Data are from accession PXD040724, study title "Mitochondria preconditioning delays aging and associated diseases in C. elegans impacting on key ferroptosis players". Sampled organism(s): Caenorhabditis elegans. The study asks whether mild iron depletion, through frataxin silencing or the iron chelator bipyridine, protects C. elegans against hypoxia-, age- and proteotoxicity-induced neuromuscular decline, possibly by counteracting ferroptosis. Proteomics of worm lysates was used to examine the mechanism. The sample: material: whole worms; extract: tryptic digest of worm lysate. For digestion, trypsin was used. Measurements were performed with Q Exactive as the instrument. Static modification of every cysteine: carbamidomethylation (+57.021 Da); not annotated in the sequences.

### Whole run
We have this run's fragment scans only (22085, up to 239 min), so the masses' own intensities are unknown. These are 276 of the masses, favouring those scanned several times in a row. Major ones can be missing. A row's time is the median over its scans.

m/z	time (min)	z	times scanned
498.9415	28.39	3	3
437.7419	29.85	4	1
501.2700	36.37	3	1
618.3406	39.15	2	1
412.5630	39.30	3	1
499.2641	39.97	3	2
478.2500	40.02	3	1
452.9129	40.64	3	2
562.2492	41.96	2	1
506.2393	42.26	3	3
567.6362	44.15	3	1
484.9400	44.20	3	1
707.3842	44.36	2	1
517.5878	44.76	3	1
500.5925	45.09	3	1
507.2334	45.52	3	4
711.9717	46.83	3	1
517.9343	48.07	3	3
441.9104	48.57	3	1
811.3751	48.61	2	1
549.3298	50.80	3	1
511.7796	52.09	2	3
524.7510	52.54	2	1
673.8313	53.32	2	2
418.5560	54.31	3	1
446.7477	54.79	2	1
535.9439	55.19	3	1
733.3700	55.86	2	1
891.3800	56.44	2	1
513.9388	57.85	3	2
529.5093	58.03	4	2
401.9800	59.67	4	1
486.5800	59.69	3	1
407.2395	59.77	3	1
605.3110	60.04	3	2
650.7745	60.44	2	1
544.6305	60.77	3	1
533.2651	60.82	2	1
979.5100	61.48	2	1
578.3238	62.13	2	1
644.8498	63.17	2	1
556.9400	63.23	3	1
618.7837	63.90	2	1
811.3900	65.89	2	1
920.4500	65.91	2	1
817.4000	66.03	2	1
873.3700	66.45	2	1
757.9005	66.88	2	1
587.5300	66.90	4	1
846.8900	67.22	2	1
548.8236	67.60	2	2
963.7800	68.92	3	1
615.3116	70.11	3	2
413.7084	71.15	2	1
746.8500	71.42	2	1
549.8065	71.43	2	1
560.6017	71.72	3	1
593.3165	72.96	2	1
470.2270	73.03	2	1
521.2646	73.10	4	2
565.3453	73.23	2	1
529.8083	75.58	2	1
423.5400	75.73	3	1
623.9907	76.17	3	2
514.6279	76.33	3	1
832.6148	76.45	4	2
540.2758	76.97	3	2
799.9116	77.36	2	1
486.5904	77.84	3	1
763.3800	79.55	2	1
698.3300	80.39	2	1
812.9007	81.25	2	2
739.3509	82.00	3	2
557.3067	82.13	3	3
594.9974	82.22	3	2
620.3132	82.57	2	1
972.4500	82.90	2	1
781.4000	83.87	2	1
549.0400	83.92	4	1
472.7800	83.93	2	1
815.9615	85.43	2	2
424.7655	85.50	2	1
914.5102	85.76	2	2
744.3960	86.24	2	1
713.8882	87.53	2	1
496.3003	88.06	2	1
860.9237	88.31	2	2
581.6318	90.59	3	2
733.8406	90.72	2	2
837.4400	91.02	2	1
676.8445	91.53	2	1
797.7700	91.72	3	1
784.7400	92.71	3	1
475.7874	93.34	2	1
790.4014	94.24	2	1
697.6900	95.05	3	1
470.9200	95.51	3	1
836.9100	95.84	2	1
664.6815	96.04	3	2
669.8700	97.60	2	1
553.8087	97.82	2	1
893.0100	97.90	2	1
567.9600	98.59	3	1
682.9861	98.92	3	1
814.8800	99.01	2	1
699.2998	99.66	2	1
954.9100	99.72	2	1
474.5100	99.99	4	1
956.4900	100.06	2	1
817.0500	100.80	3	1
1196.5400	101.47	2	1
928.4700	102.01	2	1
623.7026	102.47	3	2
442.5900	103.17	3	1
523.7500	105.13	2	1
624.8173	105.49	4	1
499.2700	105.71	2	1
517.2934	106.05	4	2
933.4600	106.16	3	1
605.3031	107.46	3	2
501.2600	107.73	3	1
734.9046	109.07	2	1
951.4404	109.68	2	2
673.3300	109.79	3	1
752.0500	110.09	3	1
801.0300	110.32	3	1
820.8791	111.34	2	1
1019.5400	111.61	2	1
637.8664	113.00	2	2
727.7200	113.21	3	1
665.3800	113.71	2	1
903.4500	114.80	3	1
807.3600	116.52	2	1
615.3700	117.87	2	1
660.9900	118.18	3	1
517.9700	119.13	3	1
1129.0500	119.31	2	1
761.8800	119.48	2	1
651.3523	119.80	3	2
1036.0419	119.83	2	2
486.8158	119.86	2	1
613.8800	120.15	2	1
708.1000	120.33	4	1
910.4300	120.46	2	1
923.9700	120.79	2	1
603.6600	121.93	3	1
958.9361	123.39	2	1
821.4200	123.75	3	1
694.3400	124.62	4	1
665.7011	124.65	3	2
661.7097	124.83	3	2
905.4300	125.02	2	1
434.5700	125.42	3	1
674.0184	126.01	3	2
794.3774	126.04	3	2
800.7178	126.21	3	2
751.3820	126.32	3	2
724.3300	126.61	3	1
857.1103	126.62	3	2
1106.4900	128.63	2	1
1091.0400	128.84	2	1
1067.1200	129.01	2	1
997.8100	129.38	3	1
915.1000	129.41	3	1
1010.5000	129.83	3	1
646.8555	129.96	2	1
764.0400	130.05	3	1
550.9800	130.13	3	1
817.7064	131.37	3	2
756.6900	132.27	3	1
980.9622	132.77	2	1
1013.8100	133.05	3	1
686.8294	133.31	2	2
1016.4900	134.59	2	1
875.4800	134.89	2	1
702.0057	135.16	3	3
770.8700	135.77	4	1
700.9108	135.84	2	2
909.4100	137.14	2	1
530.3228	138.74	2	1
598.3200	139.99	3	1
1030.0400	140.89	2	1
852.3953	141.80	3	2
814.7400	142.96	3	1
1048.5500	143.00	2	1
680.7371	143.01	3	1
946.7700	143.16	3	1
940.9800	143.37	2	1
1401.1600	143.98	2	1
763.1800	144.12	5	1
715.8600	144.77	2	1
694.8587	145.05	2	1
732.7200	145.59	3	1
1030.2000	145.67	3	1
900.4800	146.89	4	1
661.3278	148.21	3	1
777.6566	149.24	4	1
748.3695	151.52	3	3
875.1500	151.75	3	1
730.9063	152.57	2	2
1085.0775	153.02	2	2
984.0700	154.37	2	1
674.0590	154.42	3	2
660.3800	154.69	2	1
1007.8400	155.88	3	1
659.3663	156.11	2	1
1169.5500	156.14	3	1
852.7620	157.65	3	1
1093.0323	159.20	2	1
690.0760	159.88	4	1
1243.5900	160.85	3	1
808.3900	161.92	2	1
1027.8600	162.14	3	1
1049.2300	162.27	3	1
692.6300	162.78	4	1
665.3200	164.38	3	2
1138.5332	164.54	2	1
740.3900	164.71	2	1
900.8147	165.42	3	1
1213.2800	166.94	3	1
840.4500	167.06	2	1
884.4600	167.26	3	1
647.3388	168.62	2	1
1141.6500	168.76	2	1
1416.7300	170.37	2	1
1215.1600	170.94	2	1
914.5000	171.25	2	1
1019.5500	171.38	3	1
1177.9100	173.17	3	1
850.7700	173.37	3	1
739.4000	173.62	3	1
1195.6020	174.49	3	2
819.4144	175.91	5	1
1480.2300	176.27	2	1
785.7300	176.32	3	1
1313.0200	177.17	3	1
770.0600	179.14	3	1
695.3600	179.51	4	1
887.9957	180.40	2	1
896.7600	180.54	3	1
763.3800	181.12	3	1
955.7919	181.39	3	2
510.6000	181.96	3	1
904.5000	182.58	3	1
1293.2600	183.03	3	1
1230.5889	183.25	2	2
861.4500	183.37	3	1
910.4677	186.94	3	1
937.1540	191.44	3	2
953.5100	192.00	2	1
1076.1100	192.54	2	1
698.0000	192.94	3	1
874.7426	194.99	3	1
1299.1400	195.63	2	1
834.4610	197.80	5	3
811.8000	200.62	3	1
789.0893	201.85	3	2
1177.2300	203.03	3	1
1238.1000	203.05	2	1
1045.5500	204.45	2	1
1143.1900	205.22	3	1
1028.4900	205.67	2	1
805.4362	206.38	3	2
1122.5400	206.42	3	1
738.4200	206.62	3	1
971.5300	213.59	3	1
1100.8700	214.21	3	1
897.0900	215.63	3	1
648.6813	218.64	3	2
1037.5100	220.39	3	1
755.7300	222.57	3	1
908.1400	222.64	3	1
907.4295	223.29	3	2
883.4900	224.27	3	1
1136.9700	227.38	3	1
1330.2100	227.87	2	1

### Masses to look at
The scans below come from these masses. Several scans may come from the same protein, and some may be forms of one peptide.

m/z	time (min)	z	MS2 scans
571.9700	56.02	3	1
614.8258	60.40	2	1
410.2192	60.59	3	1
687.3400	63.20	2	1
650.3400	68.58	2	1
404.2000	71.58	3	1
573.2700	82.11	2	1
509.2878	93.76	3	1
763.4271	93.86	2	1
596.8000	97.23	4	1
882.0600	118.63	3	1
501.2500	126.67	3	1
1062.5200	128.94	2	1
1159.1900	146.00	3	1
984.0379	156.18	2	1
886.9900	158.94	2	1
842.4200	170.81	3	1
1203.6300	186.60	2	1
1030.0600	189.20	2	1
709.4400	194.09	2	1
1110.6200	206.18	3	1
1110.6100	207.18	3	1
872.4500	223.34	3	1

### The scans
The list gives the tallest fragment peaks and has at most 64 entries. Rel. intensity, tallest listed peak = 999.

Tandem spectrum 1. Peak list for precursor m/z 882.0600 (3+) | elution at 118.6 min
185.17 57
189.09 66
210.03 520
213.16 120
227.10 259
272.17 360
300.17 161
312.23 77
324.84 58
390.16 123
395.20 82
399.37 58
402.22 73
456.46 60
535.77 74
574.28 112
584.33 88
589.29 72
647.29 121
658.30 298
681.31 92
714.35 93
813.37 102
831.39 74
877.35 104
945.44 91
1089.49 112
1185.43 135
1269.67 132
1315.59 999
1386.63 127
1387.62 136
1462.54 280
Identified fragments: 1315.59: y11; 658.30: y11 2+; 1386.63: y12; 390.16: internal PEY; 647.29: y5; 1089.49: y9; 877.35: y7; 395.20: y3; 189.09: b2
Call: TSTFCGTPEYLAPEVLDDHDYGR via the M+1 peak
Match confidence: highly likely

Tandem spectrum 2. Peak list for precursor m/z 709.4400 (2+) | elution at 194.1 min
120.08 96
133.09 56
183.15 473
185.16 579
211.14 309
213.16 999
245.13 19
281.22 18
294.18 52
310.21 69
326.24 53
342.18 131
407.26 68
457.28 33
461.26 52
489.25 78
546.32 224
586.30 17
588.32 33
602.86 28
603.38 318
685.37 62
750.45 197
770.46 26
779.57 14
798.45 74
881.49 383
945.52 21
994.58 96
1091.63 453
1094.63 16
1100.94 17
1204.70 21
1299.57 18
Identified fragments: 213.16: b2; 185.16: a2; 183.15: internal IP-CO; 1091.63: y9; 881.49: y7; 603.38: y5; 211.14: internal IP; 546.32: y9 2+; 750.45: y6; 342.18: internal PIM; 994.58: y8; 120.08: F immonium; 489.25: internal PIMF; 310.21: internal PVL; 407.26: y3; 685.37: internal PIMFPV; 326.24: b3; 294.18: y2; 457.28: internal FPVL; 602.86: y10 2+; 245.13: internal FP
Call: VIIPIMFPVLFK via the M+1 peak
Match confidence: highly likely

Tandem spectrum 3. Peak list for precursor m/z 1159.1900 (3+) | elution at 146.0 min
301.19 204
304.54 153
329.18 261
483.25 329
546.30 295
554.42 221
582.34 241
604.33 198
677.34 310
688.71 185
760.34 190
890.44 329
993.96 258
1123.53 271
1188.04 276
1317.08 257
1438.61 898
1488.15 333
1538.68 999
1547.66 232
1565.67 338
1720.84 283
Identified fragments: 1538.68: y26 2+; 1438.61: y24 2+; 1565.67: y27-NH3 2+; 1488.15: y25 2+; 483.25: b6-H2O; 890.44: y8; 677.34: y6; 546.30: y5; 1188.04: y20 2+; 329.18: b4; 993.96: y17 2+; 301.19: a4
Call: SGALATVDEQEEMQSN(deam)FTQFSFHNVMGSINR
Match confidence: about even
Other contenders: SGALATVDEQEEMQSNFTQ(deam)FSFHNVMGSINR, less likely
The site of the modification is ambiguous.

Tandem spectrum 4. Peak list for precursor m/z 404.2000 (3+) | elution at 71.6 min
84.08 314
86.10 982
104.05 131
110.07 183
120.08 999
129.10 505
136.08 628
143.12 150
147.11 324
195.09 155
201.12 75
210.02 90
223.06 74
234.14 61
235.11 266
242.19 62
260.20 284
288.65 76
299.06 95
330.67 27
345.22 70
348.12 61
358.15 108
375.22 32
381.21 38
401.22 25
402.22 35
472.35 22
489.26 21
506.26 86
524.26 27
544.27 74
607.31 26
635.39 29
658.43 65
Identified fragments: 120.08: F immonium; 86.10: L/I immonium; 136.08: Y immonium; 129.10: y1-H2O; 147.11: y1; 84.08: K-NH3 immonium; 260.20: y2; 110.07: H immonium; 195.09: internal GH; 104.05: M immonium; 358.15: b3; 506.26: y4; 242.19: y2-H2O; 348.12: internal TMD; 375.22: y3; 524.26: y9 2+; 607.31: y5
Call: YGHVFTMDLK
Match confidence: almost certain

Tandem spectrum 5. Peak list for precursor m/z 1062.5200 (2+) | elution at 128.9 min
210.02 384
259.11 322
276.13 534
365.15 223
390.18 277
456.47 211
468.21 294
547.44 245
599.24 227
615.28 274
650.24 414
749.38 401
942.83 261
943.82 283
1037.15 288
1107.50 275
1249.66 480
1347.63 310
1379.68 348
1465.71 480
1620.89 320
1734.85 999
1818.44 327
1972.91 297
Identified fragments: 1734.85: y17; 276.13: b2; 1249.66: y12; 1465.71: y14; 749.38: y6; 259.11: b2-NH3; 390.18: b3
Call: FQNPATSESATAAVCSLLEK
Match confidence: highly likely

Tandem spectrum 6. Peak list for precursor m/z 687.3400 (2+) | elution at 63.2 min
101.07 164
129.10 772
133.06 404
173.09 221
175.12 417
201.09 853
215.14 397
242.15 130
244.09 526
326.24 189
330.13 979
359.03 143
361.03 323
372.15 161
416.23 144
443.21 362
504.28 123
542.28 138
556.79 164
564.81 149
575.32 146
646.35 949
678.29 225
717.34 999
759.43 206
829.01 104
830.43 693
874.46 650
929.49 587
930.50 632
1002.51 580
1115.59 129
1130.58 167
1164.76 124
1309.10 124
Identified fragments: 646.35: y6; 874.46: y8; 244.09: b2; 175.12: y1; 759.43: y7; 1130.58: y10; 556.79: y10-H2O 2+; 101.07: Q immonium; 372.15: b3; 575.32: y5; 504.28: y4
Call: DQQQDIAAEVTR
Match confidence: almost certain
Probable second peptide in the scan: AEEIVISGNFHR [z=2] - 201.09: b2; 330.13: b3; 542.28: b5; 717.34: y6; 830.43: y7

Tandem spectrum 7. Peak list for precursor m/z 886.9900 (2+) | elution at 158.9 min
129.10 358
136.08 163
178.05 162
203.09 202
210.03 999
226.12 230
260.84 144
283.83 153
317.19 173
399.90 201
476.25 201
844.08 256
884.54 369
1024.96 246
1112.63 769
Identified fragments: 1112.63: y11; 884.54: y9; 203.09: b2; 317.19: y3
Call: AMLTSGVDLGNVLAIAAR via the M+1 peak
Match confidence: about even

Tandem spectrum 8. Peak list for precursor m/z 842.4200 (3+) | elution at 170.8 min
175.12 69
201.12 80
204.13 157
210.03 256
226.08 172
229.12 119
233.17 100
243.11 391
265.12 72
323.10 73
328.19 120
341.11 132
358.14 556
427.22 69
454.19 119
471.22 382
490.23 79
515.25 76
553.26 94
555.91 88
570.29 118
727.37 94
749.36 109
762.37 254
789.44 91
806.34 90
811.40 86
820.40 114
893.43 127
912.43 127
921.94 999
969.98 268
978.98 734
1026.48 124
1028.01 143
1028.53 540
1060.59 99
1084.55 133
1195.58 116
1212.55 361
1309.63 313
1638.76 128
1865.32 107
Identified fragments: 921.94: y17 2+; 358.14: b3; 243.11: b2; 471.22: b4; 1309.63: y12; 969.98: y18-NH3 2+; 762.37: y14 2+; 226.08: b2-NH3; 204.13: y2; 1028.01: y19 2+; 1084.55: y20 2+; 341.11: b3-NH3; 893.43: y16 2+; 328.19: internal DLV; 229.12: internal DL; 454.19: b4-NH3; 570.29: b5; 553.26: b5-NH3; 789.44: y8; 201.12: internal SI
Call: NQDLVLGFDTIDEFEKDAASIGK
Match confidence: almost certain

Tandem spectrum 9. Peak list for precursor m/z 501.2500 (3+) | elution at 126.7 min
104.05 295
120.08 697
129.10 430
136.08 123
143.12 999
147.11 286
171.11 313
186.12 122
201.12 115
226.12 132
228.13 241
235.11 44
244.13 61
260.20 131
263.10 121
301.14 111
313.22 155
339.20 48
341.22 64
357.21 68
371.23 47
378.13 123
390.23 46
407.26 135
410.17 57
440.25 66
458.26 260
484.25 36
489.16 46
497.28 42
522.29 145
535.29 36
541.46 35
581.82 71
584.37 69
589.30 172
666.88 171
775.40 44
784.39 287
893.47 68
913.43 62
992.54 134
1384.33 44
Identified fragments: 120.08: F immonium; 129.10: y1-H2O; 104.05: M immonium; 784.39: y6; 147.11: y1; 458.26: b4; 589.30: b5; 522.29: y4; 407.26: y3; 226.12: b2-H2O; 260.20: y2; 378.13: internal DFD; 263.10: internal DF; 357.21: b3; 440.25: b4-H2O; 913.43: y7; 244.13: b2; 410.17: internal FDF; 339.20: b3-H2O; 390.23: y3-NH3; 235.11: internal DF-CO
Call: DKITMEDFDFLK
Match confidence: highly likely
Probable second peptide in the scan: GIGLGLVQEFVKDK [z=3] - 171.11: b2; 228.13: b3; 341.22: b4; 893.47: y7; 992.54: y8

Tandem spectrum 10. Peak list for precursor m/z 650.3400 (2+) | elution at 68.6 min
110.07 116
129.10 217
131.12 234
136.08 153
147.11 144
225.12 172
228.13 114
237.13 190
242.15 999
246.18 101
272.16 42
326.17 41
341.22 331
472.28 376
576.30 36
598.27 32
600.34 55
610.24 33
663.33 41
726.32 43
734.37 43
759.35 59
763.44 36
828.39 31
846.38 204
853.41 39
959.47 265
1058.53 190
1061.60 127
Identified fragments: 242.15: b2; 472.28: y4; 341.22: b3; 959.47: y9; 129.10: y1-H2O; 846.38: y8; 1058.53: y10; 225.12: b2-NH3; 147.11: y1; 228.13: internal QV; 246.18: y2; 759.35: y7; 326.17: internal PEV
Call: LQVLSGDDPEVK
Match confidence: almost certain

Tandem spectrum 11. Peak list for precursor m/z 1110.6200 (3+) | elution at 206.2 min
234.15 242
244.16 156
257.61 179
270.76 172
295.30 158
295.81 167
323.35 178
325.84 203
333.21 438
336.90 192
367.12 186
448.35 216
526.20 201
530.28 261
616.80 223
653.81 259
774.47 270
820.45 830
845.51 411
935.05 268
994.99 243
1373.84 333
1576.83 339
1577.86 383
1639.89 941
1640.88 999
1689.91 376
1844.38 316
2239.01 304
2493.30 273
Identified fragments: 1639.89: y15; 820.45: y15 2+; 333.21: y3; 845.51: y8; 1689.91: b15; 1576.83: b14; 774.47: y7; 530.28: b5; 234.15: y2
Call: LISDTLVEYTVKDVIPDLQNNIANLTIVSK via the M+1 peak
Match confidence: about even

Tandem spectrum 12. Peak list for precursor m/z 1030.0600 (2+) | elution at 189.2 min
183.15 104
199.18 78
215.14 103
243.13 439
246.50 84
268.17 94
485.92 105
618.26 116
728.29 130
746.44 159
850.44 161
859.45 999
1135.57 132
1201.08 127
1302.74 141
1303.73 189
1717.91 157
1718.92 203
Identified fragments: 859.45: y16 2+; 243.13: b2; 1718.92: y16 isotope; 746.44: y7; 1717.91: y16; 1302.74: y12; 215.14: a2
Call: ELVPNGFSDQLLSALTNLK
Match confidence: about even

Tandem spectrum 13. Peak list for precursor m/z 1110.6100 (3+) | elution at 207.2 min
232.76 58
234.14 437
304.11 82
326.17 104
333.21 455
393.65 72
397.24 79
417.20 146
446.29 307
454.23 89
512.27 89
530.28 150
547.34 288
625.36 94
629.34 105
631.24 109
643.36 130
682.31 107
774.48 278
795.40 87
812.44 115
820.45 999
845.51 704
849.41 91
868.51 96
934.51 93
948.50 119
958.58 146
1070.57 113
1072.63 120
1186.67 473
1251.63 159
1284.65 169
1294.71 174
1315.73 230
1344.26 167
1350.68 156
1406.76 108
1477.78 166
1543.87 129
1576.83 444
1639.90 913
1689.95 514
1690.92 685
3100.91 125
Identified fragments: 820.45: y15 2+; 1639.90: y15; 845.51: y8; 1689.95: b15; 1186.67: y11; 333.21: y3; 1576.83: b14; 234.14: y2; 446.29: y4; 547.34: y5; 774.48: y7; 1477.78: b13; 530.28: b5; 958.58: y9; 643.36: b6; 1072.63: y10; 682.31: internal PDLQNN; 326.17: internal IPD; 625.36: b6-H2O; 512.27: b5-H2O; 454.23: internal PDLQ; 304.11: internal SDT
Call: LISDTLVEYTVKDVIPDLQNNIANLTIVSK via the M+1 peak
Match confidence: highly likely

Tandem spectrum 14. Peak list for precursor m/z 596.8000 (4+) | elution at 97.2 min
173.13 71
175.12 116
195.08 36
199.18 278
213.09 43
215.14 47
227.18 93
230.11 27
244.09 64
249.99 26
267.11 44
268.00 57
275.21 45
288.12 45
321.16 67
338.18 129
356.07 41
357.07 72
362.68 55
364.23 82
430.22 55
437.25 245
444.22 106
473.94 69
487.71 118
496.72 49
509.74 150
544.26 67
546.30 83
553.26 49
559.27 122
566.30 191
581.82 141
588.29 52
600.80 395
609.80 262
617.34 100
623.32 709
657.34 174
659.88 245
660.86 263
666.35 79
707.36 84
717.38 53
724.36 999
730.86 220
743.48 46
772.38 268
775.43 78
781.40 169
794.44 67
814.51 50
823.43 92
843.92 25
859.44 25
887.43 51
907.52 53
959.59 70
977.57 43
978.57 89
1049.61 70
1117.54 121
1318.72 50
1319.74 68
Identified fragments: 724.36: y6; 623.32: y5; 600.80: b11-H2O 2+; 199.18: a2; 772.38: b14-H2O 2+; 609.80: b11 2+; 437.25: y3; 730.86: b13 2+; 566.30: y4; 657.34: b12-H2O 2+; 509.74: b9 2+; 338.18: y2; 559.27: b10 2+; 1117.54: b10; 175.12: y1; 444.22: b8 2+; 227.18: b2; 823.43: y7; 546.30: b5-H2O; 364.23: b3; 666.35: b12 2+; 321.16: y2-NH3; 362.68: y6 2+; 887.43: b8; 215.14: internal TL; 288.12: internal TGE; 267.11: internal HE; 859.44: a8
Call: ILHEAEGHMVTLETVTGEVYR
Match confidence: almost certain

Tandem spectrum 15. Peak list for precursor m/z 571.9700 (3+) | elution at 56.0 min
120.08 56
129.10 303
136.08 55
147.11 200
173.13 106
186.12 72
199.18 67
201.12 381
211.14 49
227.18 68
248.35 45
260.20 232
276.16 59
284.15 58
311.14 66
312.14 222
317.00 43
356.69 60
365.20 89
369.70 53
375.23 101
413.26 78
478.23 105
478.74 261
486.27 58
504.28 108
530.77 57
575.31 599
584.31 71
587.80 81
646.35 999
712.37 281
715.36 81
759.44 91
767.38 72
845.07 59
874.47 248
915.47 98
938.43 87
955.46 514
Relative to scan 6, the neutral mass is about 340.22 Da heavier. The peaks in common include scan 6's y4, y5, y6, y7 and y8. Shifted by that mass: that scan's b2 to 584.31 (b5 here), b3 to 712.37 (b6 here).
Identified fragments: 646.35: y6; 575.31: y5; 955.46: b8; 201.12: internal VT; 712.37: b6; 874.47: y8; 504.28: y4; 173.13: internal VT-CO; 478.23: b8 2+; 375.23: y3; 759.44: y7; 938.43: b8-NH3; 584.31: b5; 356.69: b6 2+; 276.16: y2; 284.15: b5-NH3 2+; 486.27: y4-H2O
Call: ALRDQQQDIAAEVTR
Match confidence: almost certain

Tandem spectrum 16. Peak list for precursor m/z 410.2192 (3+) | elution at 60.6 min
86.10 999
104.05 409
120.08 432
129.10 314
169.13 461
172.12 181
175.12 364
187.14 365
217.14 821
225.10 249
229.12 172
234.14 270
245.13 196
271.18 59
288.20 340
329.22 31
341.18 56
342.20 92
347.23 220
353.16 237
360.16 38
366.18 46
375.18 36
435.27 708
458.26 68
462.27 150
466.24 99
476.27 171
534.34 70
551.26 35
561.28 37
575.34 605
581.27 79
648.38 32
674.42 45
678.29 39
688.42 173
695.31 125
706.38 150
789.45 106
Identified fragments: 86.10: L/I immonium; 435.27: y3; 120.08: F immonium; 175.12: y1; 288.20: y2; 225.10: b2; 353.16: b3; 229.12: internal LD; 695.31: b6; 466.24: b4; 581.27: b5; 534.34: y4; 271.18: y2-NH3; 678.29: b6-NH3; 648.38: y5
Call: SHQLDNVFIR
Match confidence: almost certain

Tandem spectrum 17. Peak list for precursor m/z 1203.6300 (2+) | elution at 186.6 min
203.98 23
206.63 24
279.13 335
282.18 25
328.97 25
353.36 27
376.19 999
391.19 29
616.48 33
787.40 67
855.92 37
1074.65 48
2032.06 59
Identified fragments: 376.19: y3; 279.13: y2; 282.18: b3-H2O
Call: VTVILNSLEQFKPEDFGLPPY
Match confidence: about even

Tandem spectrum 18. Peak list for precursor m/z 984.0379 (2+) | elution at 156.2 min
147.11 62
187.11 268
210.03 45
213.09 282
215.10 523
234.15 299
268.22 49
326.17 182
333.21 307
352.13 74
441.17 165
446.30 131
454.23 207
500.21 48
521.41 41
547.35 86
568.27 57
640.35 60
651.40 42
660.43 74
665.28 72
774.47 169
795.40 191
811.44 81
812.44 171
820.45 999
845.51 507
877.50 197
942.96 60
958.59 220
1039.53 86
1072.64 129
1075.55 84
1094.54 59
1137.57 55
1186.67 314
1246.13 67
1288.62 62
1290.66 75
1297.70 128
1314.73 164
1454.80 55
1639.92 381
Identified fragments: 820.45: y15 2+; 215.10: b2; 845.51: y8; 1639.92: y15; 1186.67: y11; 333.21: y3; 234.15: y2; 213.09: internal PD; 187.11: a2; 958.59: y9; 454.23: internal PDLQ; 326.17: internal IPD; 774.47: y7; 1314.73: y12; 446.30: y4; 1072.64: y10; 1297.70: y12-NH3; 547.35: y5; 811.44: y15-H2O 2+; 1290.66: b12-NH3; 660.43: y6; 147.11: y1; 568.27: internal PDLQN
Call: DVIPDLQNNIANLTIVSK
Match confidence: highly likely

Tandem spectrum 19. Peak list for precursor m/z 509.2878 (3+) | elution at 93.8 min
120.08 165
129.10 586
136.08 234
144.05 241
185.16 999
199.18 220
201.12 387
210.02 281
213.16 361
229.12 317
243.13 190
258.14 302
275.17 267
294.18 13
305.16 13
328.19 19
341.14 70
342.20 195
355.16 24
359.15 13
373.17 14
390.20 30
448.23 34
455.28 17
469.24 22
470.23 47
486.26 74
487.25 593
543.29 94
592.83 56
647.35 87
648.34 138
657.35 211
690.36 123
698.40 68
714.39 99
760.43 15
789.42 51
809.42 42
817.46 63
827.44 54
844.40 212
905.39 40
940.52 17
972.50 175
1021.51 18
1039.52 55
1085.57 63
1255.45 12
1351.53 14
Identified fragments: 185.16: a2; 487.25: y4; 129.10: y1-H2O; 201.12: internal EV-CO; 213.16: b2; 229.12: internal EV; 258.14: y2-NH3; 275.17: y2; 844.40: y7; 657.35: y11 2+; 342.20: b3; 243.13: internal LE; 972.50: y8; 648.34: y11-H2O 2+; 543.29: y9 2+; 486.26: internal KDLE; 341.14: internal PDQ; 592.83: y10 2+; 470.23: y4-NH3; 390.20: y3; 469.24: y4-H2O; 455.28: internal LEVI; 373.17: y3-NH3
Call: VLEVIKDLEPDQK
Match confidence: almost certain

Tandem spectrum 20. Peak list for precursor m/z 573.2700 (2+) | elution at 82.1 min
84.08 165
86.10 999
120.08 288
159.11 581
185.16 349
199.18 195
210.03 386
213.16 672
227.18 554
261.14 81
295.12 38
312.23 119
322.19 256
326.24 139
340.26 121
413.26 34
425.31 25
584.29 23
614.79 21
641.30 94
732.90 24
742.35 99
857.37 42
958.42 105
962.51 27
Identified fragments: 159.11: a2; 120.08: F immonium; 322.19: y2; 958.42: y8; 742.35: y6; 641.30: y5; 857.37: y7; 584.29: y4
Call: SVTDTGFDFR via the M+1 peak
Match confidence: highly likely

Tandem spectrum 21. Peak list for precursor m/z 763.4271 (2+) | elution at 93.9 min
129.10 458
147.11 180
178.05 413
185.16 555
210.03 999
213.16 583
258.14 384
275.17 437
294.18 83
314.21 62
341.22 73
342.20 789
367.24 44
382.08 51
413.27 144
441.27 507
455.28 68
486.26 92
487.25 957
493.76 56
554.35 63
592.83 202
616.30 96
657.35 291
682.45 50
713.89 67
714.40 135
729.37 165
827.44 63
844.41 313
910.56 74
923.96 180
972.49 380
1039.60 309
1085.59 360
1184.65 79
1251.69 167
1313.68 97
Same neutral mass as scan 19, at another charge and at about the same time. Shared peaks include that scan's b2, b3, y2, y4, y7, y8, y10 2+ and y11 2+.
Identified fragments: 487.25: y4; 342.20: b3; 213.16: b2; 185.16: a2; 441.27: b4; 129.10: y1-H2O; 275.17: y2; 258.14: y2-NH3; 972.49: y8; 1085.59: y9; 844.41: y7; 1039.60: b9; 657.35: y11 2+; 592.83: y10 2+; 147.11: y1; 1251.69: b11; 729.37: y6; 413.27: a4; 1313.68: y11; 616.30: y5; 486.26: internal KDLE; 1184.65: y10; 910.56: b8; 455.28: internal LEVI; 713.89: y12 2+; 554.35: b5; 314.21: a3; 682.45: b6
Call: VLEVIKDLEPDQK
Match confidence: almost certain

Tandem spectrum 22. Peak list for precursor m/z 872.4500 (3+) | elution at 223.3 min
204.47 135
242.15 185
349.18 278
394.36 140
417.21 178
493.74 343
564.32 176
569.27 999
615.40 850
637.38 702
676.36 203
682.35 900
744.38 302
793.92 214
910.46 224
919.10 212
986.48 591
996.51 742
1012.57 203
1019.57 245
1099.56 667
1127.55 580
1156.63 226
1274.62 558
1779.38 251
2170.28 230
Identified fragments: 569.27: y5; 682.35: y6; 996.51: y9; 1099.56: b10; 986.48: b9; 1127.55: y10; 1274.62: y11; 493.74: b9 2+; 744.38: b13 2+; 349.18: y3; 242.15: internal IQ
Call: KADEETIQAILQFMSNIIGYSSR via the M+1 peak
Match confidence: highly likely

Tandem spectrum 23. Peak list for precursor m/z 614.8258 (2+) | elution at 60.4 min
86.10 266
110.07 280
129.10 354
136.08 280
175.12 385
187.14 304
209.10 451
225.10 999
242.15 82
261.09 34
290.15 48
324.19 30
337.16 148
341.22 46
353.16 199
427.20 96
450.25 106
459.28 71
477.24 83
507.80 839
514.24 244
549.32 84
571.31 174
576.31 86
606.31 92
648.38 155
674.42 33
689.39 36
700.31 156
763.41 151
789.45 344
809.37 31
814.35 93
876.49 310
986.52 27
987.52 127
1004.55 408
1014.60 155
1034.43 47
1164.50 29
Same neutral mass as scan 16, in a different charge state and at about the same time. Recurring here: that scan's b2, b3, y1 and y5.
Identified fragments: 225.10: b2; 1004.55: y8; 175.12: y1; 876.49: y7; 110.07: H immonium; 86.10: L/I immonium; 353.16: b3; 571.31: y9 2+; 648.38: y5; 763.41: y6; 987.52: y8-NH3; 606.31: precursor-NH3 2+; 242.15: internal QL
Call: SHQLDNVFIR
Match confidence: almost certain
Probable second peptide in the scan: AHQLVMEGYNWSHDR [z=3] - 209.10: b2; 290.15: y2; 337.16: b3; 427.20: y3; 450.25: b4; 514.24: y4; 549.32: b5; 814.35: y6

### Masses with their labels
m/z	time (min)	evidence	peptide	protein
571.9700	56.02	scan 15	ALRDQQQDIAAEVTR	pfd-2
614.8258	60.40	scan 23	SHQLDNVFIR	snr-1
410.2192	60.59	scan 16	SHQLDNVFIR	snr-1
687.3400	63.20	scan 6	DQQQDIAAEVTR	pfd-2
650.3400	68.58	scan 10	LQVLSGDDPEVK	R151.8A
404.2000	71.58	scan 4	YGHVFTMDLK	R151.8A
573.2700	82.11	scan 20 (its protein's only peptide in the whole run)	SVTDTGFDFR via the M+1 peak	C01B4.6 (rests on one peptide)
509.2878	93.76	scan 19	VLEVIKDLEPDQK	pfd-2
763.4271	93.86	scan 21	VLEVIKDLEPDQK	pfd-2
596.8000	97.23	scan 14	ILHEAEGHMVTLETVTGEVYR	snr-1
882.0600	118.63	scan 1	TSTFCGTPEYLAPEVLDDHDYGR via the M+1 peak	akt-1
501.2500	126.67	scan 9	DKITMEDFDFLK	akt-1
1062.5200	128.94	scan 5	FQNPATSESATAAVCSLLEK	xpo-3
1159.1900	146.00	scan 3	SGALATVDEQEEMQSN(deam)FTQFSFHNVMGSINR (only a guess)	akt-1, if the peptide is right
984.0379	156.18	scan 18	DVIPDLQNNIANLTIVSK	pfd-2
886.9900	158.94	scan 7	AMLTSGVDLGNVLAIAAR via the M+1 peak (uncertain)	xpo-3, if the peptide is right
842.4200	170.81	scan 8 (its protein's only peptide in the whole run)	NQDLVLGFDTIDEFEKDAASIGK	C01B4.6 (rests on one peptide)
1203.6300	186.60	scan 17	VTVILNSLEQFKPEDFGLPPY (uncertain)	R151.8A, if the peptide is right
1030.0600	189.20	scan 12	ELVPNGFSDQLLSALTNLK (uncertain)	xpo-3, if the peptide is right
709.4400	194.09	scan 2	VIIPIMFPVLFK via the M+1 peak	-
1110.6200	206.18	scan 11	LISDTLVEYTVKDVIPDLQNNIANLTIVSK via the M+1 peak (uncertain)	pfd-2, if the peptide is right
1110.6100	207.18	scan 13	LISDTLVEYTVKDVIPDLQNNIANLTIVSK via the M+1 peak	pfd-2
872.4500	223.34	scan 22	KADEETIQAILQFMSNIIGYSSR via the M+1 peak	xpo-3

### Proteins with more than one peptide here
- Scans 1 and 9: 2 peptides of Serine/threonine-protein kinase akt-1 (akt-1, Q17941). These scans cover residues 186-197 and 348-370 of its 541 residues. Scan 3 may belong here too.
- Scans 4 and 10: 2 peptides of R151.8A protein (R151.8A, G5EG26). These scans cover residues 34-43 and 135-146 of its 233 residues. Scan 17 may belong here too.
- Scans 5 and 22: 2 peptides of Exportin-T (xpo-3, W6RQY2). These scans cover residues 236-255 and 641-663 of its 952 residues. Scans 7 and 12 may belong here too.
- Scans 6, 13, 15, 18, 19 and 21: 5 peptides of Prefoldin subunit 2 (pfd-2, Q9N5M2). These scans cover residues 26-40, 51-63 and 67-96 of its 141 residues. Scan 11 may belong here too.
- Scans 8 and 20: 2 peptides of Aldose 1-epimerase (C01B4.6, G5ECR6). These scans cover residues 37-59 and 201-210 of its 330 residues.
- Scans 14, 16 and 23: 2 peptides of Small nuclear ribonucleoprotein Sm D3 (snr-1, Q17348). These scans cover residues 10-30 and 56-65 of its 136 residues.